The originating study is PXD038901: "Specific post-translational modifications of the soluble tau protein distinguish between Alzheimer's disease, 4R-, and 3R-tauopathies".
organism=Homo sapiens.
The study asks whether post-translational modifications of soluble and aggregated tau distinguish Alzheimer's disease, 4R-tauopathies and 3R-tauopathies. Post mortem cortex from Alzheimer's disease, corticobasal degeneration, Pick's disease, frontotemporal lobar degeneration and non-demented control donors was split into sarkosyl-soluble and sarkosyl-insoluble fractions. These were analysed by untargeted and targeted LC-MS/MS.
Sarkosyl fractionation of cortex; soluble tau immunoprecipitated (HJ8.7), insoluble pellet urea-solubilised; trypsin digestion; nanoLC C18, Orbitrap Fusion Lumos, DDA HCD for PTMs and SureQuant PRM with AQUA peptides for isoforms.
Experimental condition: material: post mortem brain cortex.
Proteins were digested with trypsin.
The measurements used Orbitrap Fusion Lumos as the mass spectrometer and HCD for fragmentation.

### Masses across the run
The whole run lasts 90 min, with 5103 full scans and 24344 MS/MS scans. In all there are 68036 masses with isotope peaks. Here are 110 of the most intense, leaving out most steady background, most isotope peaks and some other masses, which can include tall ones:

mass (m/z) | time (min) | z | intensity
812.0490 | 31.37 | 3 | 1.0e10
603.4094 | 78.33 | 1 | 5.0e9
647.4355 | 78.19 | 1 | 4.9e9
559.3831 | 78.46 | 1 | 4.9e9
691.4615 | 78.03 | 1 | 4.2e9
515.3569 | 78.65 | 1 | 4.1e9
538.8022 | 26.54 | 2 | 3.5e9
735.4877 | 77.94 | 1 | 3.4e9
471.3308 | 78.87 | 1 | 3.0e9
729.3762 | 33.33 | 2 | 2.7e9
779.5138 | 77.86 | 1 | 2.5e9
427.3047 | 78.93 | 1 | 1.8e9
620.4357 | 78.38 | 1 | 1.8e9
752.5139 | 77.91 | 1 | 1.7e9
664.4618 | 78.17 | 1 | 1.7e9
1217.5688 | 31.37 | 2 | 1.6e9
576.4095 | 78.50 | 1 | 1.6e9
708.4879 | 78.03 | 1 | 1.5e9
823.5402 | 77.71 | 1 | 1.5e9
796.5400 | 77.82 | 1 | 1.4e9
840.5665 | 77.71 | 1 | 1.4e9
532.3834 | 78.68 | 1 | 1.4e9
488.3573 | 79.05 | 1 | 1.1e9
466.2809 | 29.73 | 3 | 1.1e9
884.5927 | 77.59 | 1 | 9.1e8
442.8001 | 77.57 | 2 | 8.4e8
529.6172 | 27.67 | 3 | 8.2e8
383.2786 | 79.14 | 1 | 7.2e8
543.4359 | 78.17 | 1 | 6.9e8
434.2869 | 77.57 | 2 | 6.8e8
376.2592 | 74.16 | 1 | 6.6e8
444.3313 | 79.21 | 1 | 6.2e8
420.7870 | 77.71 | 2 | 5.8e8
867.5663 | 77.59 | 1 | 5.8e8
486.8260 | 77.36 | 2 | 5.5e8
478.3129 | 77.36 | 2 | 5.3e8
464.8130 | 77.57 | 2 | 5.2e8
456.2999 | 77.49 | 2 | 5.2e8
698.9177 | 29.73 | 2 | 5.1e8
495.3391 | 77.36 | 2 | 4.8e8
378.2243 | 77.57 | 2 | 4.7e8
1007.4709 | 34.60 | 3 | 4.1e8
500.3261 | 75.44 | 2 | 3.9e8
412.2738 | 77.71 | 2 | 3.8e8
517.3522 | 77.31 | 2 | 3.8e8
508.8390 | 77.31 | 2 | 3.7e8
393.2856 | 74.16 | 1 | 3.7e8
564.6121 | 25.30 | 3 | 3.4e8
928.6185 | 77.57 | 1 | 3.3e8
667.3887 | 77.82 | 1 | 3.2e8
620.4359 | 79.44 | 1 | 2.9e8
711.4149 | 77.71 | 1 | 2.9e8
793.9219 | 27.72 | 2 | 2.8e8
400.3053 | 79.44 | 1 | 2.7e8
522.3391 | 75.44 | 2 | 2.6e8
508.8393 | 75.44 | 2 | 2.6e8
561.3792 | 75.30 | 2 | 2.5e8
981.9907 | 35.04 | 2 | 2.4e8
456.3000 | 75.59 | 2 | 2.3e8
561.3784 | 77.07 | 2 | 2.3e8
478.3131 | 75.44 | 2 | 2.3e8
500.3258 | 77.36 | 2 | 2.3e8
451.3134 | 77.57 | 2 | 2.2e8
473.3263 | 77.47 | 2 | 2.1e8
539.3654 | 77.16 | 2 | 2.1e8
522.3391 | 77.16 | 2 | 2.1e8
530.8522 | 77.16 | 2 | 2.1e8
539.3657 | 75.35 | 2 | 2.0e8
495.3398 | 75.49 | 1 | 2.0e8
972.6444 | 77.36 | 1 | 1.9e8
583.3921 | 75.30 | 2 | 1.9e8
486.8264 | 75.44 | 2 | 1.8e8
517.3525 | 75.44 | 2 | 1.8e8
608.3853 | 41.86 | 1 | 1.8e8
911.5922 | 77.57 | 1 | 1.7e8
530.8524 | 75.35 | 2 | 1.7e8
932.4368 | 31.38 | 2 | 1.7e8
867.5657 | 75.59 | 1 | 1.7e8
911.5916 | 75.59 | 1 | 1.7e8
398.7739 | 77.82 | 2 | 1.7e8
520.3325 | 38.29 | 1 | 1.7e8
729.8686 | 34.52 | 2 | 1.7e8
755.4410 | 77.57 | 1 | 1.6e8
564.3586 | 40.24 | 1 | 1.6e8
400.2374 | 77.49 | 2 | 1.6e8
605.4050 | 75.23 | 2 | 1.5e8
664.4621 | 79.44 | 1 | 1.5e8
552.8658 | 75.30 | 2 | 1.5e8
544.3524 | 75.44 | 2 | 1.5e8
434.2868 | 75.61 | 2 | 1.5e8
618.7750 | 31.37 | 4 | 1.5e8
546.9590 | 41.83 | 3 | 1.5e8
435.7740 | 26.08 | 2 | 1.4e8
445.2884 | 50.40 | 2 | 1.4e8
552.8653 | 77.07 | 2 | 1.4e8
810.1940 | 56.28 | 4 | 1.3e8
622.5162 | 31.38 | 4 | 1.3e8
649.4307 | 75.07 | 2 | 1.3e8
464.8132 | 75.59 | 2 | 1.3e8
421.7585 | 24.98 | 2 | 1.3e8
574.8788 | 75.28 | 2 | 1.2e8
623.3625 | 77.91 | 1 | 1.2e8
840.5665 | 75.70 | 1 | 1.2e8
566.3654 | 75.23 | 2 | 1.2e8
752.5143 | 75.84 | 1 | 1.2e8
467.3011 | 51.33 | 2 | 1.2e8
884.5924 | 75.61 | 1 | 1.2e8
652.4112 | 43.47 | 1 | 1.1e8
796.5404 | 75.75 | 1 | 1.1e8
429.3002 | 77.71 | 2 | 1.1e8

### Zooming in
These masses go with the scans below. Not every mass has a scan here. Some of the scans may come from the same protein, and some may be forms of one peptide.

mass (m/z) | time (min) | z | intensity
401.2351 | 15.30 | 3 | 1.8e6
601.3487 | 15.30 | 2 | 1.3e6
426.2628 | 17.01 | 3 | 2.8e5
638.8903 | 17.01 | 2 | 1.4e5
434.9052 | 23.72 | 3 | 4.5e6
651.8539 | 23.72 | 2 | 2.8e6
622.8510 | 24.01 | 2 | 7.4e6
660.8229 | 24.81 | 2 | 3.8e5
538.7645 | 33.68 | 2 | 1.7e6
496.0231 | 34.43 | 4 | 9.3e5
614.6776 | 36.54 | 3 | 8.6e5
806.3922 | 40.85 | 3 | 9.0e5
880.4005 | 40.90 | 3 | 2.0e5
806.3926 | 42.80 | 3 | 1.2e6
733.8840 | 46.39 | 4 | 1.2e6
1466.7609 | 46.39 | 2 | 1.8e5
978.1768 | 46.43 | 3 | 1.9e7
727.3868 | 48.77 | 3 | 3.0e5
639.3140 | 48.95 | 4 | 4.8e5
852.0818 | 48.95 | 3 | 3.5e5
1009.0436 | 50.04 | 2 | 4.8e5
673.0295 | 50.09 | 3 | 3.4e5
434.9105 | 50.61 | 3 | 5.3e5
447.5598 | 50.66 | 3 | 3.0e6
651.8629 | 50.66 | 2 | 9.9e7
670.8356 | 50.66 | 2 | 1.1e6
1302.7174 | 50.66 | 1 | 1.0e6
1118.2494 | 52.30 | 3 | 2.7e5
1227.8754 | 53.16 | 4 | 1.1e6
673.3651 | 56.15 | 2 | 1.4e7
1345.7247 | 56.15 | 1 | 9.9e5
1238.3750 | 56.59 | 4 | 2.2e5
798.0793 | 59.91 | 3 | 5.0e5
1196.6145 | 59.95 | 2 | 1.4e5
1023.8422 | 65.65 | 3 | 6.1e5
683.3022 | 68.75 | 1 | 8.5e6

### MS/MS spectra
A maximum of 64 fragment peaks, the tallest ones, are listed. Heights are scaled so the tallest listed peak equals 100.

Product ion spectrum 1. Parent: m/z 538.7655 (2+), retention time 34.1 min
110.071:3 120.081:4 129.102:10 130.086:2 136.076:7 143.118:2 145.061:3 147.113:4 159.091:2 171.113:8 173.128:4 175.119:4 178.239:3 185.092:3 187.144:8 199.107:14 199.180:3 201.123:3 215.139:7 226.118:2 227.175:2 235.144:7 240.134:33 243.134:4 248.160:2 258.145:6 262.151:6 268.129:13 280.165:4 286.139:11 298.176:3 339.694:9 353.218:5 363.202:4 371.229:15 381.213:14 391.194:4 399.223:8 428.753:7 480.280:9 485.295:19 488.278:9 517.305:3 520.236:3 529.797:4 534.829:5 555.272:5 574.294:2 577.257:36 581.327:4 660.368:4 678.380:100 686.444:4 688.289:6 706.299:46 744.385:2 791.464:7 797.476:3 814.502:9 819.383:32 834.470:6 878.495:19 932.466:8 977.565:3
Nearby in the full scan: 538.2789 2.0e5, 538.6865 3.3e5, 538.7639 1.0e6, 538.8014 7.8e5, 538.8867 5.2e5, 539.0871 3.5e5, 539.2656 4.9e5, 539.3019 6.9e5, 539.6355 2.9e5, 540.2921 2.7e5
Possible peptides: {"[Carbamyl]-TLLEGEESR": 0.90}
Ion assignments: 145.061 -> b1, 175.119 -> y1, 240.134 -> b2-H2O, 258.145 -> b2, 262.151 -> y2, 353.218 -> b3-H2O, 371.229 -> b3, 391.194 -> y3, 520.236 -> y4, 577.257 -> y5, 688.289 -> y6-H2O, 706.299 -> y6, 819.383 -> y7, 932.466 -> y8

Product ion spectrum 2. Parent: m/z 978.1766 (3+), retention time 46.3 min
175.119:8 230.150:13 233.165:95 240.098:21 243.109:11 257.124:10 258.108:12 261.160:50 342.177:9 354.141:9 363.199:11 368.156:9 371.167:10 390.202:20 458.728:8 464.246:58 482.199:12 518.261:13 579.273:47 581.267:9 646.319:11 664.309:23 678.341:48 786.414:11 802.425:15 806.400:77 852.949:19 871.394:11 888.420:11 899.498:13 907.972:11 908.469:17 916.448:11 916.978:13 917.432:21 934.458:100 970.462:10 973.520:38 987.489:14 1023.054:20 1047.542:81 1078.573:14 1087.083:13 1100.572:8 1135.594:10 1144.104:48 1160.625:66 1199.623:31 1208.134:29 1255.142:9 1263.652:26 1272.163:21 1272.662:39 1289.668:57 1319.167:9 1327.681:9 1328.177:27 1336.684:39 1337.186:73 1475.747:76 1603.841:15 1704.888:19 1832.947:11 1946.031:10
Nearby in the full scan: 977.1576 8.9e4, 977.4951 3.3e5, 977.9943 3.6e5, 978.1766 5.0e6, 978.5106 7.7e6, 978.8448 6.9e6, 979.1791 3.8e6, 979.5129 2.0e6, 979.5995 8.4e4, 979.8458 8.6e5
Possible peptides: {"FLEQQNQVLQTKWELLQQVDTSTR": 0.99}
Ion assignments: 175.119 -> y1, 230.150 -> int. TK, 233.165 -> a2, 240.098 -> int. EQ-H2O, 243.109 -> int. QN, 257.124 -> int. QQ, 258.108 -> int. EQ, 261.160 -> b2, 342.177 -> int. NQV, 363.199 -> y3, 371.167 -> int. QQN, 390.202 -> b3, 458.728 -> y8-H2O²⁺, 464.246 -> y4, 518.261 -> b4, 579.273 -> y5, 646.319 -> b5, 678.341 -> y6, 802.425 -> y13²⁺, 806.400 -> y7, 852.949 -> y14²⁺, 871.394 -> b7-NH3, 888.420 -> b7, 907.972 -> y15-H2O²⁺, 908.469 -> y15-NH3²⁺, 916.448 -> y8-H2O, 916.978 -> y15²⁺, 917.432 -> y8-NH3, 934.458 -> y8, 970.462 -> b8-NH3, 973.520 -> y16²⁺, 987.489 -> b8, 1023.054 -> y17²⁺, 1047.542 -> y9, 1078.573 -> y18-NH3²⁺, 1087.083 -> y18²⁺, 1100.572 -> b9, 1135.594 -> y19-NH3²⁺, 1144.104 -> y19²⁺, 1160.625 -> y10, 1199.623 -> y20-NH3²⁺, 1208.134 -> y20²⁺, 1263.652 -> y21-NH3²⁺, 1272.163 -> y21²⁺, 1272.662 -> y21²⁺ isotope, 1289.668 -> y11, 1327.681 -> y22-H2O²⁺, 1328.177 -> y22-NH3²⁺, 1336.684 -> y22²⁺, 1337.186 -> y22²⁺ isotope, 1475.747 -> y12, 1603.841 -> y13, 1704.888 -> y14, 1832.947 -> y15, 1946.031 -> y16

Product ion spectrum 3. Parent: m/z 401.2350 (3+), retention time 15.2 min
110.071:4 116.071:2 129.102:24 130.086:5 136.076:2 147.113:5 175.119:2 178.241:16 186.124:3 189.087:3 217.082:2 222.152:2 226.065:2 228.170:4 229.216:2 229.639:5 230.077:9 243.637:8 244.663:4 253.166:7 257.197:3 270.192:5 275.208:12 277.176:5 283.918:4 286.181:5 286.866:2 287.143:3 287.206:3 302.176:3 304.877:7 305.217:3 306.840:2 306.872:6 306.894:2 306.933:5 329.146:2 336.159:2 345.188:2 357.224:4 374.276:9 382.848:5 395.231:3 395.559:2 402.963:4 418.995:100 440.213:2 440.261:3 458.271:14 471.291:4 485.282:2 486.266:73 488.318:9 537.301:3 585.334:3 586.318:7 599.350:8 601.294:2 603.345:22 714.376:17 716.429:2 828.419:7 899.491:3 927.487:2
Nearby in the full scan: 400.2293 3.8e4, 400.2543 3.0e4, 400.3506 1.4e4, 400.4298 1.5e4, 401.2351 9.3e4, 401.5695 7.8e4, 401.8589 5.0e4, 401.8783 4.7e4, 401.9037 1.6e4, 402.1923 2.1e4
Possible peptides: {"LRSEIDNVKK": 0.99}
Ion assignments: 129.102 -> y1-H2O, 130.086 -> y1-NH3, 147.113 -> y1, 189.087 -> int. SE-CO, 217.082 -> int. SE, 228.170 -> int. VK, 230.077 -> int. DN, 243.637 -> b4²⁺, 244.663 -> y4²⁺, 253.166 -> b2-NH3, 257.197 -> y2-H2O, 270.192 -> b2, 275.208 -> y2, 302.176 -> y5²⁺, 329.146 -> int. DNV, 357.224 -> b3, 374.276 -> y3, 395.231 -> precursor-H2O³⁺, 395.559 -> precursor-NH3³⁺, 458.271 -> a4, 471.291 -> y4-NH3, 486.266 -> b4, 488.318 -> y4, 585.334 -> y5-H2O, 586.318 -> y5-NH3, 599.350 -> b5, 603.345 -> y5, 714.376 -> b6, 716.429 -> y6, 828.419 -> b7, 899.491 -> a8, 927.487 -> b8

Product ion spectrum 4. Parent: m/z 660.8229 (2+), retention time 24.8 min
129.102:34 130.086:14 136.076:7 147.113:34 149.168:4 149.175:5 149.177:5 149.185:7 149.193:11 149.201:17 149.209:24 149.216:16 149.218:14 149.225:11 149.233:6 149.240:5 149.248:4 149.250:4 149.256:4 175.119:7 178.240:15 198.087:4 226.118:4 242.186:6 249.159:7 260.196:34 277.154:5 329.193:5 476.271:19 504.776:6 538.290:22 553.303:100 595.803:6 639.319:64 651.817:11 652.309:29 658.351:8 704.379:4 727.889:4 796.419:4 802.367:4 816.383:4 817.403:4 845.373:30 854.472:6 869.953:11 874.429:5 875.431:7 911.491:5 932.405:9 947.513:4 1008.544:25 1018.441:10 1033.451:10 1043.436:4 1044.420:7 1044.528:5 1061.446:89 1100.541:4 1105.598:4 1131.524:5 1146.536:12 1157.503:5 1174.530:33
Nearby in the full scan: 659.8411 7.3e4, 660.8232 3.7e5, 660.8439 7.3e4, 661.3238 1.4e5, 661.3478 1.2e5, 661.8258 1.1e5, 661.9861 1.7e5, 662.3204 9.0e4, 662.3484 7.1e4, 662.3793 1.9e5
Possible peptides: {"[Carbamyl]-SDQSRLDSELK": 0.90}
Ion assignments: 129.102 -> y1-H2O, 130.086 -> y1-NH3, 147.113 -> y1, 242.186 -> y2-H2O, 260.196 -> y2, 476.271 -> y4, 538.290 -> y9²⁺, 595.803 -> y10²⁺, 651.817 -> precursor-H2O²⁺, 652.309 -> precursor-NH3²⁺, 704.379 -> y6, 845.373 -> b7, 932.405 -> b8, 947.513 -> y8, 1033.451 -> a9, 1043.436 -> b9-H2O, 1044.420 -> b9-NH3, 1061.446 -> b9, 1146.536 -> a10, 1157.503 -> b10-NH3, 1174.530 -> b10

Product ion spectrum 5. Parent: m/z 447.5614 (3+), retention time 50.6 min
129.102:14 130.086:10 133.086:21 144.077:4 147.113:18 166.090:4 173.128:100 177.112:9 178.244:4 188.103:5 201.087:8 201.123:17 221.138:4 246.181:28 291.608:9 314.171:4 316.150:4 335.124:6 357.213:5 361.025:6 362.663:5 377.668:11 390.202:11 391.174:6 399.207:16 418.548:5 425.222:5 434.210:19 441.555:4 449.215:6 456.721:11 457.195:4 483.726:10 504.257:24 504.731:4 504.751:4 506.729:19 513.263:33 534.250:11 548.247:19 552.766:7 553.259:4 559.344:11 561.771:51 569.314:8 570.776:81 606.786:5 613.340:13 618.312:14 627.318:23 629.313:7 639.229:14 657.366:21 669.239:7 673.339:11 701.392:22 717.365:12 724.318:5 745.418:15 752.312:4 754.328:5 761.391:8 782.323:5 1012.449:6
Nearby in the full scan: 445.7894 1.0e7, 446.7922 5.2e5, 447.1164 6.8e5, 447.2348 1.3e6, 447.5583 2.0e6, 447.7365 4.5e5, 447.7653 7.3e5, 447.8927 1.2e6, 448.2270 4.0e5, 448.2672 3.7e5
Possible peptides: {"SLDLDSIIAEVK and a potassium ion in place of a proton (+37.956 Da), position not fixed by the fragments": 0.90}
Ion assignments: 129.102 -> y1-H2O, 130.086 -> y1-NH3, 147.113 -> y1, 173.128 -> a2, 201.087 -> int. AE, 201.123 -> b2, 246.181 -> y2, 314.171 -> int. IAE, 316.150 -> b3, 357.213 -> y3-H2O, 418.548 -> y11³⁺, 441.555 -> precursor-H2O³⁺, 456.721 -> y8²⁺, 504.257 -> y9-H2O²⁺, 504.751 -> y9-NH3²⁺, 513.263 -> y9²⁺, 559.344 -> y5, 561.771 -> y10-H2O²⁺, 570.776 -> y10²⁺, 618.312 -> y11-H2O²⁺, 627.318 -> y11²⁺, 669.239 -> b6, 754.328 -> a7, 782.323 -> b7

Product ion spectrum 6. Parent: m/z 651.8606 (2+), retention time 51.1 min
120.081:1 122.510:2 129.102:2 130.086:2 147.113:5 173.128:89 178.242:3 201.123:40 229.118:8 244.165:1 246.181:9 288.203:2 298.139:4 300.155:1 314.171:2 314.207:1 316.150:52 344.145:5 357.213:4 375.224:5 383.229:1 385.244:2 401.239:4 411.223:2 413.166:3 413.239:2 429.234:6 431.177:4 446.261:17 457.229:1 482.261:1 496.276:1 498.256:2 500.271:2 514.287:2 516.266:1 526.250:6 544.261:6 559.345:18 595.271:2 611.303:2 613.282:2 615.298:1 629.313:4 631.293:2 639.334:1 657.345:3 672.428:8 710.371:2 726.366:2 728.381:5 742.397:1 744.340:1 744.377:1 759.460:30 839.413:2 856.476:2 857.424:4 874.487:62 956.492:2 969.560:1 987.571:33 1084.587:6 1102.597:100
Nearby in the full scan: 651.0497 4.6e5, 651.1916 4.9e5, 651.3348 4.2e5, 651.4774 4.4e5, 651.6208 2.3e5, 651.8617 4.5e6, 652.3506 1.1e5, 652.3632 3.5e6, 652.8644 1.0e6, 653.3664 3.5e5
Against scan 5, the neutral mass is about 37.96 Da lighter. The peaks in common include scan 5's b2, b3, y1, y2 and y5. Moved by the same mass: that scan's b6 to 631.293, b7 to 744.377.
Possible peptides: {"SLDLDSIIAEVK": 0.99}
Ion assignments: 129.102 -> y1-H2O, 130.086 -> y1-NH3, 147.113 -> y1, 173.128 -> a2, 201.123 -> b2, 229.118 -> int. LD, 246.181 -> y2, 298.139 -> b3-H2O, 300.155 -> int. AEV, 314.171 -> int. IAE, 314.207 -> int. SII, 316.150 -> b3, 344.145 -> int. DLD, 357.213 -> y3-H2O, 375.224 -> y3, 385.244 -> int. SIIA, 401.239 -> a4, 411.223 -> b4-H2O, 413.239 -> int. IAEV, 429.234 -> b4, 431.177 -> int. DLDS, 446.261 -> y4, 457.229 -> int. LDLD, 516.266 -> a5, 526.250 -> b5-H2O, 544.261 -> b5, 559.345 -> y5, 613.282 -> b6-H2O, 631.293 -> b6, 672.428 -> y6, 726.366 -> b7-H2O, 744.377 -> b7, 759.460 -> y7, 856.476 -> y8-H2O, 874.487 -> y8, 969.560 -> y9-H2O, 987.571 -> y9, 1084.587 -> y10-H2O, 1102.597 -> y10

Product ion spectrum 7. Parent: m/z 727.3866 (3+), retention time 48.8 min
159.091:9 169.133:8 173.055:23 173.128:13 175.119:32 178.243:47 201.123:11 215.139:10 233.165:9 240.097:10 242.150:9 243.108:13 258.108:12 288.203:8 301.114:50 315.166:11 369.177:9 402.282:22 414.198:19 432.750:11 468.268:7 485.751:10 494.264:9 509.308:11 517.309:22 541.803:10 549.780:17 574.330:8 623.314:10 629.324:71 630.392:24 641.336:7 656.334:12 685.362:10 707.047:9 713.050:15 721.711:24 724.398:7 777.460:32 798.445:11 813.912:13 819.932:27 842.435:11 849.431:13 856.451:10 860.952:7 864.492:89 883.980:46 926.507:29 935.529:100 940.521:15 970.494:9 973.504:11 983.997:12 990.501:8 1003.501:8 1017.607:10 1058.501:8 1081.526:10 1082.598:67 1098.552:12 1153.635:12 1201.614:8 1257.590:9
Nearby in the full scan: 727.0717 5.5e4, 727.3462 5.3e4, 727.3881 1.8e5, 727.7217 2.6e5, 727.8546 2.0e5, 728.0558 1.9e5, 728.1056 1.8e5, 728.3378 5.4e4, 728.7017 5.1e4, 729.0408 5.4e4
Possible peptides: {"[Carbamyl]-EQIKSLNNQFASFIDKVR": 0.90}
Ion assignments: 173.055 -> b1, 173.128 -> int. SL-CO, 175.119 -> y1, 201.123 -> int. SL, 242.150 -> int. QI, 243.108 -> int. NQ, 301.114 -> b2, 315.166 -> b5²⁺, 402.282 -> y3, 414.198 -> b3, 432.750 -> y7²⁺, 468.268 -> y8²⁺, 485.751 -> b8²⁺, 517.309 -> y4, 541.803 -> y9²⁺, 549.780 -> b9²⁺, 623.314 -> b10²⁺, 629.324 -> b5, 630.392 -> y5, 721.711 -> precursor-NH3³⁺, 724.398 -> b6-H2O, 777.460 -> y6, 819.932 -> y14²⁺, 856.451 -> b7, 864.492 -> y7, 883.980 -> y15²⁺, 935.529 -> y8, 940.521 -> y16²⁺, 970.494 -> b8, 1081.526 -> b9-NH3, 1082.598 -> y9, 1098.552 -> b9

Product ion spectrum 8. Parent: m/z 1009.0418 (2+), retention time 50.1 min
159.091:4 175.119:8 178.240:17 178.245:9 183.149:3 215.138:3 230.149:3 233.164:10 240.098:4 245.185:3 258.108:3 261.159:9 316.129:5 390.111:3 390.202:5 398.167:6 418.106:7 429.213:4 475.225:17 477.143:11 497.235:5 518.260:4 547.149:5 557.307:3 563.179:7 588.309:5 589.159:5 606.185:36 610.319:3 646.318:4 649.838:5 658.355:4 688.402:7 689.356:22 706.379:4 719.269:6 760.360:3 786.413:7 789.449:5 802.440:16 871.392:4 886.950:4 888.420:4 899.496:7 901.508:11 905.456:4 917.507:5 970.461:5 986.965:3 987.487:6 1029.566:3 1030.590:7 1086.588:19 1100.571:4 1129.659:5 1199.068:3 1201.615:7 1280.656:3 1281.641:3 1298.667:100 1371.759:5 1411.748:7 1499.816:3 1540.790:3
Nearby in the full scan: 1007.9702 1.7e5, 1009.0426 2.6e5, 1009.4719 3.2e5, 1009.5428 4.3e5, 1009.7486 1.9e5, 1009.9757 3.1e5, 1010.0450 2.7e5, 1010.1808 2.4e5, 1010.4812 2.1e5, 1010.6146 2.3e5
Against scan 2, the neutral mass is about 915.44 Da lighter. Recurring here: scan 2's b2, b3, b4, b5, b7, b8 and b9. Moved by the same mass: that scan's y10 to 245.185 (y2 here), y13 to 688.402 (y5 here), y14 to 789.449 (y6 here), y15 to 917.507 (y7 here), y16 to 1030.590 (y8 here).
Possible peptides: {"FLEQQNQVLQTKWELL": 0.99}
Ion assignments: 159.091 -> imm. W, 233.164 -> a2, 245.185 -> y2, 261.159 -> b2, 390.202 -> b3, 429.213 -> int. WEL, 518.260 -> b4, 557.307 -> int. KWEL, 646.318 -> b5, 688.402 -> y5, 760.360 -> b6, 789.449 -> y6, 871.392 -> b7-NH3, 886.950 -> b14²⁺, 888.420 -> b7, 899.496 -> y7-H2O, 917.507 -> y7, 970.461 -> b8-NH3, 987.487 -> b8, 1030.590 -> y8, 1100.571 -> b9, 1129.659 -> y9, 1371.759 -> y11, 1499.816 -> y12

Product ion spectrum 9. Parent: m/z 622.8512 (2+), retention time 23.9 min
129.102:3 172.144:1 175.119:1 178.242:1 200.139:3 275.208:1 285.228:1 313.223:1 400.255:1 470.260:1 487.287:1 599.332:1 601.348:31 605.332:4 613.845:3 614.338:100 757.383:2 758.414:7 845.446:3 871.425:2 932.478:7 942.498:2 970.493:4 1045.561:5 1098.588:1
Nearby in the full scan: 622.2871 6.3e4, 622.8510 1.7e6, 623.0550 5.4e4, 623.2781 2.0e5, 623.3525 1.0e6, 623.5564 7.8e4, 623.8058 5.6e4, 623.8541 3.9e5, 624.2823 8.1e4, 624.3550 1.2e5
Possible peptides: {"[Carbamyl]-LRSEIDNVKK": 0.30}
Ion assignments: 129.102 -> a1, 275.208 -> y2, 613.845 -> precursor-H2O²⁺, 614.338 -> precursor-NH3²⁺, 757.383 -> b6, 871.425 -> b7, 942.498 -> a8, 970.493 -> b8, 1098.588 -> b9

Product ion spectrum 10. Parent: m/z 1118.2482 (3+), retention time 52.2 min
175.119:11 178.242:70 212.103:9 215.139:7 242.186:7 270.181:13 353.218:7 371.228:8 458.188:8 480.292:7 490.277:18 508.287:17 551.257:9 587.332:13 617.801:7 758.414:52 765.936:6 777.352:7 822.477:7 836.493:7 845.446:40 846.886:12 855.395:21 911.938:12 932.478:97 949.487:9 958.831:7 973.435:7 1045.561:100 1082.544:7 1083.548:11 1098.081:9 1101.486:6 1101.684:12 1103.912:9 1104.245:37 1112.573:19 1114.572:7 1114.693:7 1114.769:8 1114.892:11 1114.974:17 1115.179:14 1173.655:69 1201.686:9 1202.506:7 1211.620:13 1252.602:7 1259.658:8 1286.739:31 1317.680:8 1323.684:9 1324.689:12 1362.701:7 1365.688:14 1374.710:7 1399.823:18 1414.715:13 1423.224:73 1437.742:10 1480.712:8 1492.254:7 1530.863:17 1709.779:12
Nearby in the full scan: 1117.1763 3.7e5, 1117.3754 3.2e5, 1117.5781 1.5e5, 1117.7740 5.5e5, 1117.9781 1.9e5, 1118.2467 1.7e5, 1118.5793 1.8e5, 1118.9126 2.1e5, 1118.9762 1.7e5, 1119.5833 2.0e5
Possible peptides: {"[Carbamyl]-IITHPNFNGNTLDNDIMLIKLSSPATLNSR": 0.50}
Ion assignments: 175.119 -> y1, 212.103 -> int. PN, 215.139 -> int. IT, 242.186 -> a2, 270.181 -> b2, 353.218 -> b3-H2O, 371.228 -> b3, 458.188 -> int. LDND, 480.292 -> a4, 490.277 -> b4-H2O, 508.287 -> b4, 587.332 -> y11²⁺, 617.801 -> b11-H2O²⁺, 758.414 -> y7, 765.936 -> y14²⁺, 822.477 -> y15²⁺, 845.446 -> y8, 846.886 -> b15-NH3²⁺, 855.395 -> b15²⁺, 911.938 -> b16²⁺, 932.478 -> y9, 1045.561 -> y10, 1112.573 -> precursor-NH3³⁺, 1173.655 -> y11, 1252.602 -> b11, 1286.739 -> y12, 1317.680 -> y24²⁺, 1365.688 -> b12, 1374.710 -> y25²⁺, 1399.823 -> y13, 1414.715 -> y26-NH3²⁺, 1423.224 -> y26²⁺, 1480.712 -> b13, 1530.863 -> y14, 1709.779 -> b15

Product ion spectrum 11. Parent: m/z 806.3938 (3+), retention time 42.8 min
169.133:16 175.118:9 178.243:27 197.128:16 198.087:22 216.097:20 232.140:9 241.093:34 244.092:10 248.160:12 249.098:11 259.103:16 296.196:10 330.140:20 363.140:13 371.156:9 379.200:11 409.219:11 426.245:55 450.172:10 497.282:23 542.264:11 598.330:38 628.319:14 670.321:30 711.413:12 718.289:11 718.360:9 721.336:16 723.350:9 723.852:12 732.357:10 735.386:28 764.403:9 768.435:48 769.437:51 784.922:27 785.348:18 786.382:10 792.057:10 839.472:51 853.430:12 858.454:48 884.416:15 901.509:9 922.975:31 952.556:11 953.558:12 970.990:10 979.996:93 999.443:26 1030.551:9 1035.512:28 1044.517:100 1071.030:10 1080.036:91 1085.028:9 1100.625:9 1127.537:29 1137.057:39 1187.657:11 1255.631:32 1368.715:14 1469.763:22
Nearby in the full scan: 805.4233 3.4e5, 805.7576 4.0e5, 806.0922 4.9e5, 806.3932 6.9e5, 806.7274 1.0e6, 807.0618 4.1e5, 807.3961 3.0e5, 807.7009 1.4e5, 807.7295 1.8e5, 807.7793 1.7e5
Possible peptides: {"[Carbamyl]-TNAENEFVTIKKDVDGAYMTK": 0.70}
Ion assignments: 216.097 -> int. EN-CO, 241.093 -> b2-H2O, 244.092 -> int. EN, 248.160 -> y2, 259.103 -> b2, 330.140 -> b3, 379.200 -> y3, 542.264 -> y4, 628.319 -> y11²⁺, 670.321 -> y6, 735.386 -> y13²⁺, 784.922 -> y14²⁺, 785.348 -> y7, 858.454 -> y15²⁺, 884.416 -> y8, 922.975 -> y16²⁺, 970.990 -> y17-H2O²⁺, 979.996 -> y17²⁺, 999.443 -> y9, 1035.512 -> y18-H2O²⁺, 1044.517 -> y18²⁺, 1071.030 -> y19-H2O²⁺, 1080.036 -> y19²⁺, 1127.537 -> y10, 1137.057 -> y20²⁺, 1255.631 -> y11, 1368.715 -> y12, 1469.763 -> y13

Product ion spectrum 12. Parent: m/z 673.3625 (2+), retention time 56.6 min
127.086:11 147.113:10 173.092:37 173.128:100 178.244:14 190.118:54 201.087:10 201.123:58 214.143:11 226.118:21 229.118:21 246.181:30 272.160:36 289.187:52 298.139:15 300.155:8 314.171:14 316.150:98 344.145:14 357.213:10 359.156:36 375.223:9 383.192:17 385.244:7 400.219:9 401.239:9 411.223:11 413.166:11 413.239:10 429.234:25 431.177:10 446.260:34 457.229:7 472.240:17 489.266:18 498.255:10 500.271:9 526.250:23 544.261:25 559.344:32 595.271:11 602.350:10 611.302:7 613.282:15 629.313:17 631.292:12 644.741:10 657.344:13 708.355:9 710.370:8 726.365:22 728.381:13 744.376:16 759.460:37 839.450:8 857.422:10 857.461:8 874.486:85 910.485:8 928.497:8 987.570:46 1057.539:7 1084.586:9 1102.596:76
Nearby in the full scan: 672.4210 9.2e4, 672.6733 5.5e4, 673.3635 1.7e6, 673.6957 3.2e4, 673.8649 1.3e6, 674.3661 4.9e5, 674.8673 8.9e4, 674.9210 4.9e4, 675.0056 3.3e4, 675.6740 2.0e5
Relative to scan 6, the neutral mass is about 43.00 Da heavier. Shared peaks include that scan's b2, b3, b4, b5, b6 and b7. Shifted by that mass: scan 6's y1 to 190.118, y2 to 289.187, y4 to 489.266, y5 to 602.350.
Possible peptides: {"SLDLDSIIAEVK[Carbamyl]": 0.90}
Ion assignments: 173.092 -> y1-NH3, 173.128 -> a2, 190.118 -> y1, 201.087 -> int. AE, 201.123 -> b2, 229.118 -> int. LD, 272.160 -> y2-NH3, 289.187 -> y2, 298.139 -> b3-H2O, 300.155 -> int. AEV, 314.171 -> int. IAE, 316.150 -> b3, 344.145 -> int. DLD, 385.244 -> int. SIIA, 400.219 -> y3-H2O, 401.239 -> a4, 411.223 -> b4-H2O, 413.239 -> int. IAEV, 429.234 -> b4, 431.177 -> int. DLDS, 457.229 -> int. LDLD, 472.240 -> y4-NH3, 489.266 -> y4, 526.250 -> b5-H2O, 544.261 -> b5, 602.350 -> y5, 613.282 -> b6-H2O, 631.292 -> b6, 726.365 -> b7-H2O, 744.376 -> b7, 839.450 -> b8-H2O, 857.461 -> b8, 910.485 -> b9-H2O, 928.497 -> b9, 1057.539 -> b10

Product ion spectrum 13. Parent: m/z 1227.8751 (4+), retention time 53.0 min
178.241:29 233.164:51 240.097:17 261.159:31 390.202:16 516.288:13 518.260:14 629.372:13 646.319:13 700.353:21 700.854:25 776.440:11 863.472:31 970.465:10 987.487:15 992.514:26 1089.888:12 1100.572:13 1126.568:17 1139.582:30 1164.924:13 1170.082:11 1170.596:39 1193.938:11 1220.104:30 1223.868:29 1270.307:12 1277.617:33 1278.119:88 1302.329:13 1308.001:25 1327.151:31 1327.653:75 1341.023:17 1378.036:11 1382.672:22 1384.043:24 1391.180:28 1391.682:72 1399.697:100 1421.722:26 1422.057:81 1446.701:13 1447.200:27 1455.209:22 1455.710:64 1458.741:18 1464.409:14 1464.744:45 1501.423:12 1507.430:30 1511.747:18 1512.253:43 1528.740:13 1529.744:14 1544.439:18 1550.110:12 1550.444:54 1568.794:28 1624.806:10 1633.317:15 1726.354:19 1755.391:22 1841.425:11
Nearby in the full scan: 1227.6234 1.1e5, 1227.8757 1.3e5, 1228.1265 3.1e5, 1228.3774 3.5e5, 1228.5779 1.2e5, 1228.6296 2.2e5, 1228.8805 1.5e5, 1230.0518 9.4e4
Possible peptides: {"FLEQQNQVLQTKWELLQQVDTSTRTHNLEPYFESFINNLR with an M+1 precursor": 0.35, "FLEQQNQVLQTKWELLQ[Deamidated]QVDTSTRTHNLEPYFESFINNLR": 0.25, "FLEQQNQVLQTKWELLQQ[Deamidated]VDTSTRTHNLEPYFESFINNLR": 0.15, "FLEQQNQVLQTKWELLQQVDTSTRTHN[Deamidated]LEPYFESFINNLR": 0.10}
Ion assignments, assuming the first: 233.164 -> a2, 261.159 -> b2, 390.202 -> b3, 516.288 -> y4, 518.260 -> b4, 629.372 -> y5, 646.319 -> b5, 700.353 -> y11²⁺, 700.854 -> y11²⁺ isotope, 776.440 -> y6, 863.472 -> y7, 987.487 -> b8, 992.514 -> y8, 1100.572 -> b9, 1139.582 -> y9, 1220.104 -> y20²⁺, 1277.617 -> y21²⁺, 1278.119 -> y21²⁺ isotope, 1327.151 -> y22²⁺, 1327.653 -> y22²⁺ isotope, 1382.672 -> y11-NH3, 1391.180 -> y23²⁺, 1391.682 -> y23²⁺ isotope, 1399.697 -> y11, 1446.701 -> y24-NH3²⁺, 1447.200 -> y24-NH3²⁺ isotope, 1455.209 -> y24²⁺, 1455.710 -> y24²⁺ isotope, 1464.744 -> b36³⁺, 1511.747 -> y25²⁺, 1512.253 -> y25²⁺ isotope, 1528.740 -> y12, 1529.744 -> y12 isotope, 1624.806 -> y13-NH3

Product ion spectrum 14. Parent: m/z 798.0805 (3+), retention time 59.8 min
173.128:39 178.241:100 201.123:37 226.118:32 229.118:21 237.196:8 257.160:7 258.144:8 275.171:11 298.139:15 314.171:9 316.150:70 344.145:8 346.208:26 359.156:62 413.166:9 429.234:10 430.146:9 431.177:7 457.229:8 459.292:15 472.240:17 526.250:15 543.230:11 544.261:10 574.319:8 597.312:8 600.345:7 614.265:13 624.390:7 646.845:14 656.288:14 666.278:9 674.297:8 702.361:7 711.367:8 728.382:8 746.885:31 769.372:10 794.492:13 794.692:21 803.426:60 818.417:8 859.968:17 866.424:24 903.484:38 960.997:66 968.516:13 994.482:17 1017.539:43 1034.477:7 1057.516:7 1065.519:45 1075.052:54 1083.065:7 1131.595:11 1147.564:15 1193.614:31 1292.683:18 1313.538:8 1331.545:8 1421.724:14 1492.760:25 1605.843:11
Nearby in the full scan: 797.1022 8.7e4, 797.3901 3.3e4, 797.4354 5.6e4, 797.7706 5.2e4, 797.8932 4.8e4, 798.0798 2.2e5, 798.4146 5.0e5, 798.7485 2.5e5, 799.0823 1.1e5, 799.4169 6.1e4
Possible peptides: {"[Carbamyl]-SLDLDSIIAEVKAQYEDIAQK": 0.85}
Ion assignments: 173.128 -> int. SI-CO, 201.123 -> int. SI, 226.118 -> b2-H2O, 229.118 -> int. LD, 257.160 -> y2-H2O, 258.144 -> y2-NH3, 275.171 -> y2, 298.139 -> int. LDS-H2O, 314.171 -> int. IAE, 316.150 -> int. LDS, 344.145 -> int. DLD, 346.208 -> y3, 359.156 -> b3, 429.234 -> int. LDSI, 431.177 -> int. DLDS, 457.229 -> int. LDLD, 459.292 -> y4, 472.240 -> b4, 574.319 -> y5, 597.312 -> y10²⁺, 646.845 -> y11²⁺, 656.288 -> b6-H2O, 674.297 -> b6, 702.361 -> y12-H2O²⁺, 711.367 -> y12²⁺, 746.885 -> y13²⁺, 769.372 -> b7-H2O, 803.426 -> y14²⁺, 859.968 -> y15²⁺, 866.424 -> y7, 903.484 -> y16²⁺, 960.997 -> y17²⁺, 994.482 -> y8, 1017.539 -> y18²⁺, 1065.519 -> y9, 1075.052 -> y19²⁺, 1131.595 -> y20²⁺, 1193.614 -> y10, 1292.683 -> y11, 1421.724 -> y12, 1492.760 -> y13, 1605.843 -> y14

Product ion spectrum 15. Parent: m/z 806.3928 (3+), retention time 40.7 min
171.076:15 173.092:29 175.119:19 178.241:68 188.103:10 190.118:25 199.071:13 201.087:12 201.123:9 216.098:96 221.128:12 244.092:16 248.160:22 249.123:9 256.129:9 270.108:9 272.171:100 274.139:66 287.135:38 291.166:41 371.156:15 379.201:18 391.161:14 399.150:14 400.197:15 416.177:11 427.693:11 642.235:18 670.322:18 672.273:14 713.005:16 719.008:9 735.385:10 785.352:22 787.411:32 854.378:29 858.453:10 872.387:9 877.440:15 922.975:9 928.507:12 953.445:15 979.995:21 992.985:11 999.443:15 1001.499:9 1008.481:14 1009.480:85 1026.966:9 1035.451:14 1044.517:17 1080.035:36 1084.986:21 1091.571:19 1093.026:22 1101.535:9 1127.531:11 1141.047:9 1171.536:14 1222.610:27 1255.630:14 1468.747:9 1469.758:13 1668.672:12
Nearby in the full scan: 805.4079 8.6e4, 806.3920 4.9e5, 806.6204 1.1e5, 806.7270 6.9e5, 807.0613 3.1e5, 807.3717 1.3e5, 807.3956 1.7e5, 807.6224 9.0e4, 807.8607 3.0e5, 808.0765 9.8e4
Possible peptides: unknown

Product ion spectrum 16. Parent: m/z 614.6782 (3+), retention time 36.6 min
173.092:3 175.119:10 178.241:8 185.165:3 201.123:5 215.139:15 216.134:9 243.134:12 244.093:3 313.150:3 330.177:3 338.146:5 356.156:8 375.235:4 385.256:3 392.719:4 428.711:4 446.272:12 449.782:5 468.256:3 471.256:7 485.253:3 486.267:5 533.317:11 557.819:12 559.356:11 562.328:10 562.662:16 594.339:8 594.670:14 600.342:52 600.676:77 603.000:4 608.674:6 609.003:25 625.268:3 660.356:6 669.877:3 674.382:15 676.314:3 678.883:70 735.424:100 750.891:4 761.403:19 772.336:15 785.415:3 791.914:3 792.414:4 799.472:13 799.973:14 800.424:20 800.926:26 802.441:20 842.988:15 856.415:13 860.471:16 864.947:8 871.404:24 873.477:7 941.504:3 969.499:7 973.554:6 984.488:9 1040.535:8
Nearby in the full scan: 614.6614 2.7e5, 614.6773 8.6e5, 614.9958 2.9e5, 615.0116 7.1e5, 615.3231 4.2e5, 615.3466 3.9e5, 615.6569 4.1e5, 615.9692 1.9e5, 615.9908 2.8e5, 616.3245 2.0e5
Possible peptides: {"[Carbamyl]-NSKIEISELNRVIQR": 0.75}
Ion assignments: 175.119 -> y1, 356.156 -> b3-NH3, 449.782 -> y7²⁺, 468.256 -> b4-H2O, 486.267 -> b4, 533.317 -> y13³⁺, 557.819 -> y9²⁺, 562.328 -> y14³⁺, 562.662 -> y14³⁺ isotope, 608.674 -> precursor-H2O³⁺, 609.003 -> precursor-NH3³⁺, 669.877 -> y11-H2O²⁺, 678.883 -> y11²⁺, 735.424 -> y12²⁺, 799.472 -> y13²⁺, 799.973 -> y13²⁺ isotope, 842.988 -> y14²⁺

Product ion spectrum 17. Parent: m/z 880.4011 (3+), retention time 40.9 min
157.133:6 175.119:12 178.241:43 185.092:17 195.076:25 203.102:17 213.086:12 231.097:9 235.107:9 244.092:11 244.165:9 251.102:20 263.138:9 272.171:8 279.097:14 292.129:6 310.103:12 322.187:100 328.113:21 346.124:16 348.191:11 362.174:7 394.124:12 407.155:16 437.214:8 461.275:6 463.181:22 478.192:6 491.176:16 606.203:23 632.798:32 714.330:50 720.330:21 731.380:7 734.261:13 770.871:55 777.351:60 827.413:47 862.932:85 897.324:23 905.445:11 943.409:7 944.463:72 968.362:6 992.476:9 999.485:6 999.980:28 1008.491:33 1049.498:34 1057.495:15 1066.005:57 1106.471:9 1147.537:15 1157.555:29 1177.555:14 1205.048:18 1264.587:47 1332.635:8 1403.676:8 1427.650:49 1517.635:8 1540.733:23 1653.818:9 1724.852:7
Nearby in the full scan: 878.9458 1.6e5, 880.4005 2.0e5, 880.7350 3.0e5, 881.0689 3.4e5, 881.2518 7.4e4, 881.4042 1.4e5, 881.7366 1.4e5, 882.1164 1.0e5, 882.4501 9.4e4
Possible peptides: {"ETDYDQYALLYSQGSKGPGEDFR": 0.99}
Ion assignments: 175.119 -> y1, 203.102 -> a2, 213.086 -> b2-H2O, 231.097 -> b2, 235.107 -> int. YA, 244.092 -> int. DQ, 251.102 -> int. YS, 279.097 -> int. DY, 292.129 -> int. QY, 322.187 -> y2, 328.113 -> b3-H2O, 346.124 -> b3, 348.191 -> int. YAL, 394.124 -> int. DYD, 407.155 -> int. YDQ, 437.214 -> y3, 461.275 -> int. YALL, 478.192 -> int. DQYA, 491.176 -> b4-H2O, 606.203 -> b5-H2O, 632.798 -> y12²⁺, 714.330 -> y13²⁺, 720.330 -> y6, 734.261 -> b6-H2O, 770.871 -> y14²⁺, 777.351 -> y7, 827.413 -> y15²⁺, 862.932 -> y16²⁺, 897.324 -> b7-H2O, 905.445 -> y8, 944.463 -> y17²⁺, 968.362 -> b8-H2O, 992.476 -> y9, 999.485 -> y18-H2O²⁺, 999.980 -> y18-NH3²⁺, 1008.491 -> y18²⁺, 1049.498 -> y10, 1057.495 -> y19-NH3²⁺, 1066.005 -> y19²⁺, 1147.537 -> y20²⁺, 1177.555 -> y11, 1205.048 -> y21²⁺, 1264.587 -> y12, 1427.650 -> y13, 1540.733 -> y14, 1653.818 -> y15, 1724.852 -> y16

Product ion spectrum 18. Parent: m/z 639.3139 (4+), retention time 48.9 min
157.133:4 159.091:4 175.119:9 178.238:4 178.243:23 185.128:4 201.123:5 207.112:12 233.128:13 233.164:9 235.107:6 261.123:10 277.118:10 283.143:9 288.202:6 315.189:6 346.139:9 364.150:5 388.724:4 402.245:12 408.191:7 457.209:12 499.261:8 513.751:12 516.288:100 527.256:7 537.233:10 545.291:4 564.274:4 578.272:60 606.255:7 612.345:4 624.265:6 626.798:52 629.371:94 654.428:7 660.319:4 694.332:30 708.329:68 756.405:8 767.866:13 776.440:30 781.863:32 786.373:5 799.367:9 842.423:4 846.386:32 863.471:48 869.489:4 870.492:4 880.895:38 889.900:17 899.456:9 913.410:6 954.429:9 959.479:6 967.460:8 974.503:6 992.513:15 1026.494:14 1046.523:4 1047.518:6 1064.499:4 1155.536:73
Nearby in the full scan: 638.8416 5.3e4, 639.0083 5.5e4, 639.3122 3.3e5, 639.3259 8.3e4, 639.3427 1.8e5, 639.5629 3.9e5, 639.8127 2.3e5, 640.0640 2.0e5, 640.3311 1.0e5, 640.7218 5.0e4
Possible peptides: {"DTSTRTHNLEPYFESFINNLR": 0.99}
Ion assignments: 175.119 -> y1, 207.112 -> int. SF-CO, 233.128 -> int. PY-CO, 235.107 -> int. SF, 261.123 -> int. PY, 277.118 -> int. FE, 288.202 -> y2, 315.189 -> y5²⁺, 346.139 -> int. FES-H2O, 364.150 -> int. FES, 388.724 -> y6²⁺, 402.245 -> y3, 408.191 -> int. PYF, 457.209 -> b8²⁺, 499.261 -> y4-NH3, 513.751 -> b9²⁺, 516.288 -> y4, 537.233 -> int. EPYF, 578.272 -> b10²⁺, 612.345 -> y5-NH3, 624.265 -> int. PYFES, 626.798 -> b11²⁺, 629.371 -> y5, 708.329 -> b12²⁺, 776.440 -> y6, 781.863 -> b13²⁺, 799.367 -> b7, 846.386 -> b14²⁺, 863.471 -> y7, 880.895 -> b15-H2O²⁺, 889.900 -> b15²⁺, 913.410 -> b8, 954.429 -> b16-H2O²⁺, 974.503 -> y8-H2O, 992.513 -> y8, 1026.494 -> b9, 1155.536 -> b10

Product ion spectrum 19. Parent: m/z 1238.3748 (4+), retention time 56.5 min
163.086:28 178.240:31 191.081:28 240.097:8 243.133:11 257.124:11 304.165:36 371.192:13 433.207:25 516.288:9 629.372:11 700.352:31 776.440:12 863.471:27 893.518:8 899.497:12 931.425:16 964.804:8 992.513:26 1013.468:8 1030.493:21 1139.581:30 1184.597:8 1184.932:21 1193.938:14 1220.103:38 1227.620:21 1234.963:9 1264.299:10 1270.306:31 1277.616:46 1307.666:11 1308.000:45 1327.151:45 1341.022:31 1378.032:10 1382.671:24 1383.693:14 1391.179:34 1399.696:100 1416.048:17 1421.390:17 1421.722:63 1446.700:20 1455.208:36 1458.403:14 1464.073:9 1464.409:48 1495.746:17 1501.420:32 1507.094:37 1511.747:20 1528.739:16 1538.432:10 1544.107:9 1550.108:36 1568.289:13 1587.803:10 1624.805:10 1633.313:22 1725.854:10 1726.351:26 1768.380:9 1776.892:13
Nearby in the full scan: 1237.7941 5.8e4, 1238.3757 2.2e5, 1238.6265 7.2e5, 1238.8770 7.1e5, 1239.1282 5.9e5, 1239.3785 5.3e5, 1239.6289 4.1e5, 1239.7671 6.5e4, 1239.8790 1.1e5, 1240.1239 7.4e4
Relative to scan 18, this peptide measures about 2396.24 Da heavier. The peaks in common include scan 18's y4, y5, y6, y7 and y8.
Possible peptides: {"[Carbamyl]-FLEQQNQVLQTKWELLQQVDTSTRTHNLEPYFESFINNLR": 0.85}
Ion assignments: 163.086 -> a1, 191.081 -> b1, 243.133 -> int. LE, 257.124 -> int. QQ, 304.165 -> b2, 371.192 -> int. LEQ, 433.207 -> b3, 516.288 -> y4, 629.372 -> y5, 700.352 -> y11²⁺, 776.440 -> y6, 863.471 -> y7, 931.425 -> b7, 992.513 -> y8, 1013.468 -> b8-NH3, 1030.493 -> b8, 1139.581 -> y9, 1184.597 -> b29³⁺, 1184.932 -> b29³⁺ isotope, 1220.103 -> y20²⁺, 1277.616 -> y21²⁺, 1307.666 -> y32³⁺, 1308.000 -> y32³⁺ isotope, 1327.151 -> y22²⁺, 1382.671 -> y11-NH3, 1391.179 -> y23²⁺, 1399.696 -> y11, 1421.390 -> y35³⁺, 1421.722 -> y35³⁺ isotope, 1446.700 -> y24-NH3²⁺, 1455.208 -> y24²⁺, 1464.073 -> y36³⁺, 1511.747 -> y25²⁺, 1528.739 -> y12, 1568.289 -> y26²⁺, 1624.805 -> y13-NH3, 1725.854 -> y28²⁺, 1726.351 -> y28²⁺ isotope

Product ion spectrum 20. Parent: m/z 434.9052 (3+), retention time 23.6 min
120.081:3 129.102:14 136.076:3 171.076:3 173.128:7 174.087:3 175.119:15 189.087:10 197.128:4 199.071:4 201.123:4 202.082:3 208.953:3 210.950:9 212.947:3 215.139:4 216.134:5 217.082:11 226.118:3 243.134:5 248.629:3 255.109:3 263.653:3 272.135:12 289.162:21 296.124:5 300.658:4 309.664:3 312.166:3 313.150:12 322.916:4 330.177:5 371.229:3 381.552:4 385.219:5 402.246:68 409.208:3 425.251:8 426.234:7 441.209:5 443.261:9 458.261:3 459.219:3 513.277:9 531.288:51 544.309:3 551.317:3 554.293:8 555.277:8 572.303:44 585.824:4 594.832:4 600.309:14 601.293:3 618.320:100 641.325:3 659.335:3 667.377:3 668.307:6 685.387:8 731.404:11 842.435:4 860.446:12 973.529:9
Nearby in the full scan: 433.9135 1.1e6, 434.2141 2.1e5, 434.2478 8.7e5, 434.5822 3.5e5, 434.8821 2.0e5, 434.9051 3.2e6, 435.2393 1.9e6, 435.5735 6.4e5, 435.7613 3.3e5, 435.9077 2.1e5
Possible peptides: {"NSKIEISELNR": 0.99}
Ion assignments: 173.128 -> int. IS-CO, 174.087 -> a2, 175.119 -> y1, 189.087 -> int. SE-CO, 199.071 -> int. SE-H2O, 201.123 -> int. IS, 202.082 -> b2, 215.139 -> int. IE-CO, 216.134 -> int. SK, 217.082 -> int. SE, 243.134 -> int. IE, 272.135 -> y2-NH3, 289.162 -> y2, 300.658 -> y5-H2O²⁺, 309.664 -> y5²⁺, 312.166 -> b3-H2O, 313.150 -> b3-NH3, 330.177 -> b3, 371.229 -> int. KIE, 385.219 -> y3-NH3, 402.246 -> y3, 425.251 -> b4-H2O, 426.234 -> b4-NH3, 443.261 -> b4, 458.261 -> int. SKIE, 513.277 -> y4-H2O, 531.288 -> y4, 544.309 -> a5, 551.317 -> y9²⁺, 554.293 -> b5-H2O, 555.277 -> b5-NH3, 572.303 -> b5, 585.824 -> y10-H2O²⁺, 594.832 -> y10²⁺, 600.309 -> y5-H2O, 601.293 -> y5-NH3, 618.320 -> y5, 667.377 -> b6-H2O, 685.387 -> b6, 731.404 -> y6, 842.435 -> y7-H2O, 860.446 -> y7, 973.529 -> y8

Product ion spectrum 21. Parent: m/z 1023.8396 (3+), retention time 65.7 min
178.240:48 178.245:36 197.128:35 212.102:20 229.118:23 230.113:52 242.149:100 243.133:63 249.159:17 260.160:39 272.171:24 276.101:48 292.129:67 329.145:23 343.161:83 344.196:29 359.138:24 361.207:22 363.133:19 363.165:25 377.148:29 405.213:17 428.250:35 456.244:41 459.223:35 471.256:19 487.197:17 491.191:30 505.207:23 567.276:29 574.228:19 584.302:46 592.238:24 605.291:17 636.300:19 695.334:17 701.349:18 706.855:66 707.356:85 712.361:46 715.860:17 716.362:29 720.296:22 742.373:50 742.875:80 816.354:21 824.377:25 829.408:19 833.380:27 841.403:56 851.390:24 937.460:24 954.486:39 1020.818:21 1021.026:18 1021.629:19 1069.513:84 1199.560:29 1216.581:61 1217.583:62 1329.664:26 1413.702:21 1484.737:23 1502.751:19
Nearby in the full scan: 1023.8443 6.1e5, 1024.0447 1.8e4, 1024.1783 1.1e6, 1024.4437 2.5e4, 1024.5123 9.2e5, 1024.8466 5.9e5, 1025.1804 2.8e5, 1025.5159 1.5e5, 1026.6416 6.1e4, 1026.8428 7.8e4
Possible peptides: {"LDNLQQEIDFLTALYQAELSQM[Oxidation]QTQI": 0.99}
Ion assignments: 229.118 -> b2, 242.149 -> y2-H2O, 243.133 -> y2-NH3, 260.160 -> y2, 329.145 -> int. QAE, 343.161 -> b3, 359.138 -> int. M[Oxidation]QT-H2O, 361.207 -> y3, 363.133 -> int. SQM[Oxidation], 363.165 -> int. YQA, 377.148 -> int. M[Oxidation]QT, 405.213 -> int. LYQ, 428.250 -> a4, 456.244 -> b4, 471.256 -> y4-H2O, 491.191 -> int. SQM[Oxidation]Q, 505.207 -> int. QM[Oxidation]QT, 567.276 -> b5-NH3, 584.302 -> b5, 636.300 -> y5, 695.334 -> b6-NH3, 712.361 -> b6, 824.377 -> b7-NH3, 833.380 -> y7-H2O, 841.403 -> b7, 851.390 -> y7, 937.460 -> b8-NH3, 954.486 -> b8, 1069.513 -> b9, 1199.560 -> b10-NH3, 1216.581 -> b10, 1217.583 -> b10 isotope, 1329.664 -> b11

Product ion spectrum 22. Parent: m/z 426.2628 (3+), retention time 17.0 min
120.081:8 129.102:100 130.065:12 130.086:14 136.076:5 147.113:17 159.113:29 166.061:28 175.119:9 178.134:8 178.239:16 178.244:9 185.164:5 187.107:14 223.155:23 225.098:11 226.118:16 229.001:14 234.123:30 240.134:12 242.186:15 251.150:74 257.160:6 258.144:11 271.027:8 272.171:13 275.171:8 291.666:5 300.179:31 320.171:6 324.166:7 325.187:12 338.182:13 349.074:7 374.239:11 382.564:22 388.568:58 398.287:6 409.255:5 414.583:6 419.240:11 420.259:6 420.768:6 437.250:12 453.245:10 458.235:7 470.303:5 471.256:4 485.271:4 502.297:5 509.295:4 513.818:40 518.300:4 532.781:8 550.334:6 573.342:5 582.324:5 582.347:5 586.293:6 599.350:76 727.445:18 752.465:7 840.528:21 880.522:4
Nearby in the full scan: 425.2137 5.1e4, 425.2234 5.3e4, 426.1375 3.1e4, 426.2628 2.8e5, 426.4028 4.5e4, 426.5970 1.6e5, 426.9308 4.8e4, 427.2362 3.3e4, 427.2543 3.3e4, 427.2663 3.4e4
Possible peptides: {"LHSVLKPQVQK": 0.99}
Ion assignments: 129.102 -> y1-H2O, 130.086 -> y1-NH3, 147.113 -> y1, 159.113 -> int. SV-CO, 187.107 -> int. SV, 223.155 -> a2, 225.098 -> int. HS, 226.118 -> int. PQ, 242.186 -> int. LK, 251.150 -> b2, 257.160 -> y2-H2O, 258.144 -> y2-NH3, 275.171 -> y2, 291.666 -> y5-NH3²⁺, 300.179 -> y5²⁺, 320.171 -> b3-H2O, 324.166 -> int. HSV, 325.187 -> int. PQV, 338.182 -> b3, 374.239 -> y3, 388.568 -> y10³⁺, 409.255 -> a4, 419.240 -> b4-H2O, 420.259 -> precursor-H2O³⁺, 420.768 -> y7²⁺, 437.250 -> b4, 453.245 -> int. PQVQ, 470.303 -> y8²⁺, 485.271 -> y4-NH3, 502.297 -> y4, 513.818 -> y9²⁺, 550.334 -> b5, 573.342 -> y10-H2O²⁺, 582.324 -> y5-NH3, 582.347 -> y10²⁺, 599.350 -> y5, 727.445 -> y6, 840.528 -> y7

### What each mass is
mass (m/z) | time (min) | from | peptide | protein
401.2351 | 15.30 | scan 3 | LRSEIDNVKK | KRT1 (or a close relative)
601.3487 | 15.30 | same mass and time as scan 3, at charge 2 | LRSEIDNVKK | KRT1 (or a close relative)
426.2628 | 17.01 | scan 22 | LHSVLKPQVQK | SYNJ1
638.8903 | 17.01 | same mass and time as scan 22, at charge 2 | LHSVLKPQVQK | SYNJ1
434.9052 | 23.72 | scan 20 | NSKIEISELNR | KRT1 (or a close relative)
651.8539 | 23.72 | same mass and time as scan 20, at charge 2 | NSKIEISELNR | KRT1 (or a close relative)
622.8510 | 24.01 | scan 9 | [Carbamyl]-LRSEIDNVKK (only a guess) | KRT1 (or a close relative), if the peptide is right
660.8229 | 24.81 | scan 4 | [Carbamyl]-SDQSRLDSELK | KRT1 (or a close relative)
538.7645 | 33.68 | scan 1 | [Carbamyl]-TLLEGEESR | KRT1 (or a close relative)
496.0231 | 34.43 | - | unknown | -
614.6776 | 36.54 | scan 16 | [Carbamyl]-NSKIEISELNRVIQR (uncertain) | KRT1 (or a close relative), if the peptide is right
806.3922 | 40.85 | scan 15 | unknown | -
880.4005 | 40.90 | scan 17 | ETDYDQYALLYSQGSKGPGEDFR | PTGDS
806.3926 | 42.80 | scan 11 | [Carbamyl]-TNAENEFVTIKKDVDGAYMTK (uncertain) | KRT1 (or a close relative), if the peptide is right
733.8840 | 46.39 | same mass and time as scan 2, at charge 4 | FLEQQNQVLQTKWELLQQVDTSTR | KRT1 (or a close relative)
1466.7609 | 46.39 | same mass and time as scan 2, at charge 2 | FLEQQNQVLQTKWELLQQVDTSTR | KRT1 (or a close relative)
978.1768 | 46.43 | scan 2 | FLEQQNQVLQTKWELLQQVDTSTR | KRT1 (or a close relative)
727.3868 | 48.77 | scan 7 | [Carbamyl]-EQIKSLNNQFASFIDKVR | KRT1 (or a close relative)
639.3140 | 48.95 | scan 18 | DTSTRTHNLEPYFESFINNLR | KRT1 (or a close relative)
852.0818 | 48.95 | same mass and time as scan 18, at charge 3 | DTSTRTHNLEPYFESFINNLR | KRT1 (or a close relative)
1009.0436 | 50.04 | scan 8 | FLEQQNQVLQTKWELL | KRT1 (or a close relative)
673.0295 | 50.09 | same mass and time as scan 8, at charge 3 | FLEQQNQVLQTKWELL | KRT1 (or a close relative)
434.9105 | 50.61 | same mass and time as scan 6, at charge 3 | SLDLDSIIAEVK | KRT1 (or a close relative)
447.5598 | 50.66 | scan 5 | SLDLDSIIAEVK with a potassium ion in place of a proton (+37.956 Da); the site is not settled | KRT1 (or a close relative)
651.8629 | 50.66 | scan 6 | SLDLDSIIAEVK | KRT1 (or a close relative)
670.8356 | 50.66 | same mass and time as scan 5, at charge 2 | SLDLDSIIAEVK and a potassium ion in place of a proton (+37.956 Da), position not fixed by the fragments | KRT1 (or a close relative)
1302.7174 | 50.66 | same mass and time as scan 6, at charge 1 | SLDLDSIIAEVK | KRT1 (or a close relative)
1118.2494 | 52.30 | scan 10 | [Carbamyl]-IITHPNFNGNTLDNDIMLIKLSSPATLNSR (uncertain) | Trypsin (P00761) of Sus scrofa, a contaminant, if the peptide is right
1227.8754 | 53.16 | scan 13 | FLEQQNQVLQTKWELLQQVDTSTRTHNLEPYFESFINNLR with an M+1 precursor (modification uncertain) | KRT1 (or a close relative)
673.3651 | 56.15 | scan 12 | SLDLDSIIAEVK[Carbamyl] | KRT1 (or a close relative)
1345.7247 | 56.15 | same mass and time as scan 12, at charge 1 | SLDLDSIIAEVK[Carbamyl] | KRT1 (or a close relative)
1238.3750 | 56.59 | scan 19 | [Carbamyl]-FLEQQNQVLQTKWELLQQVDTSTRTHNLEPYFESFINNLR | KRT1 (or a close relative)
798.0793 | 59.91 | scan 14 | [Carbamyl]-SLDLDSIIAEVKAQYEDIAQK | KRT1 (or a close relative)
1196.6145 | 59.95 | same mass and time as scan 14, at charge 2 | [Carbamyl]-SLDLDSIIAEVKAQYEDIAQK | KRT1 (or a close relative)
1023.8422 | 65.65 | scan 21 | LDNLQQEIDFLTALYQAELSQM[Oxidation]QTQI | KRT1 (or a close relative)
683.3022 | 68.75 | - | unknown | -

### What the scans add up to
- Scans 1, 2, 3, 4, 5, 6, 7, 8, 12, 13, 14, 18, 19, 20 and 21: 12 peptides of Keratin, type II cytoskeletal 1 (KRT1, P04264). These scans cover residues 182-239, 247-257, 305-330, 344-364, 393-403, 408-417 and 484-492 of its 644 residues. 1 of the peptides could also come from a close relative. Scans 9, 11 and 16 may belong here too.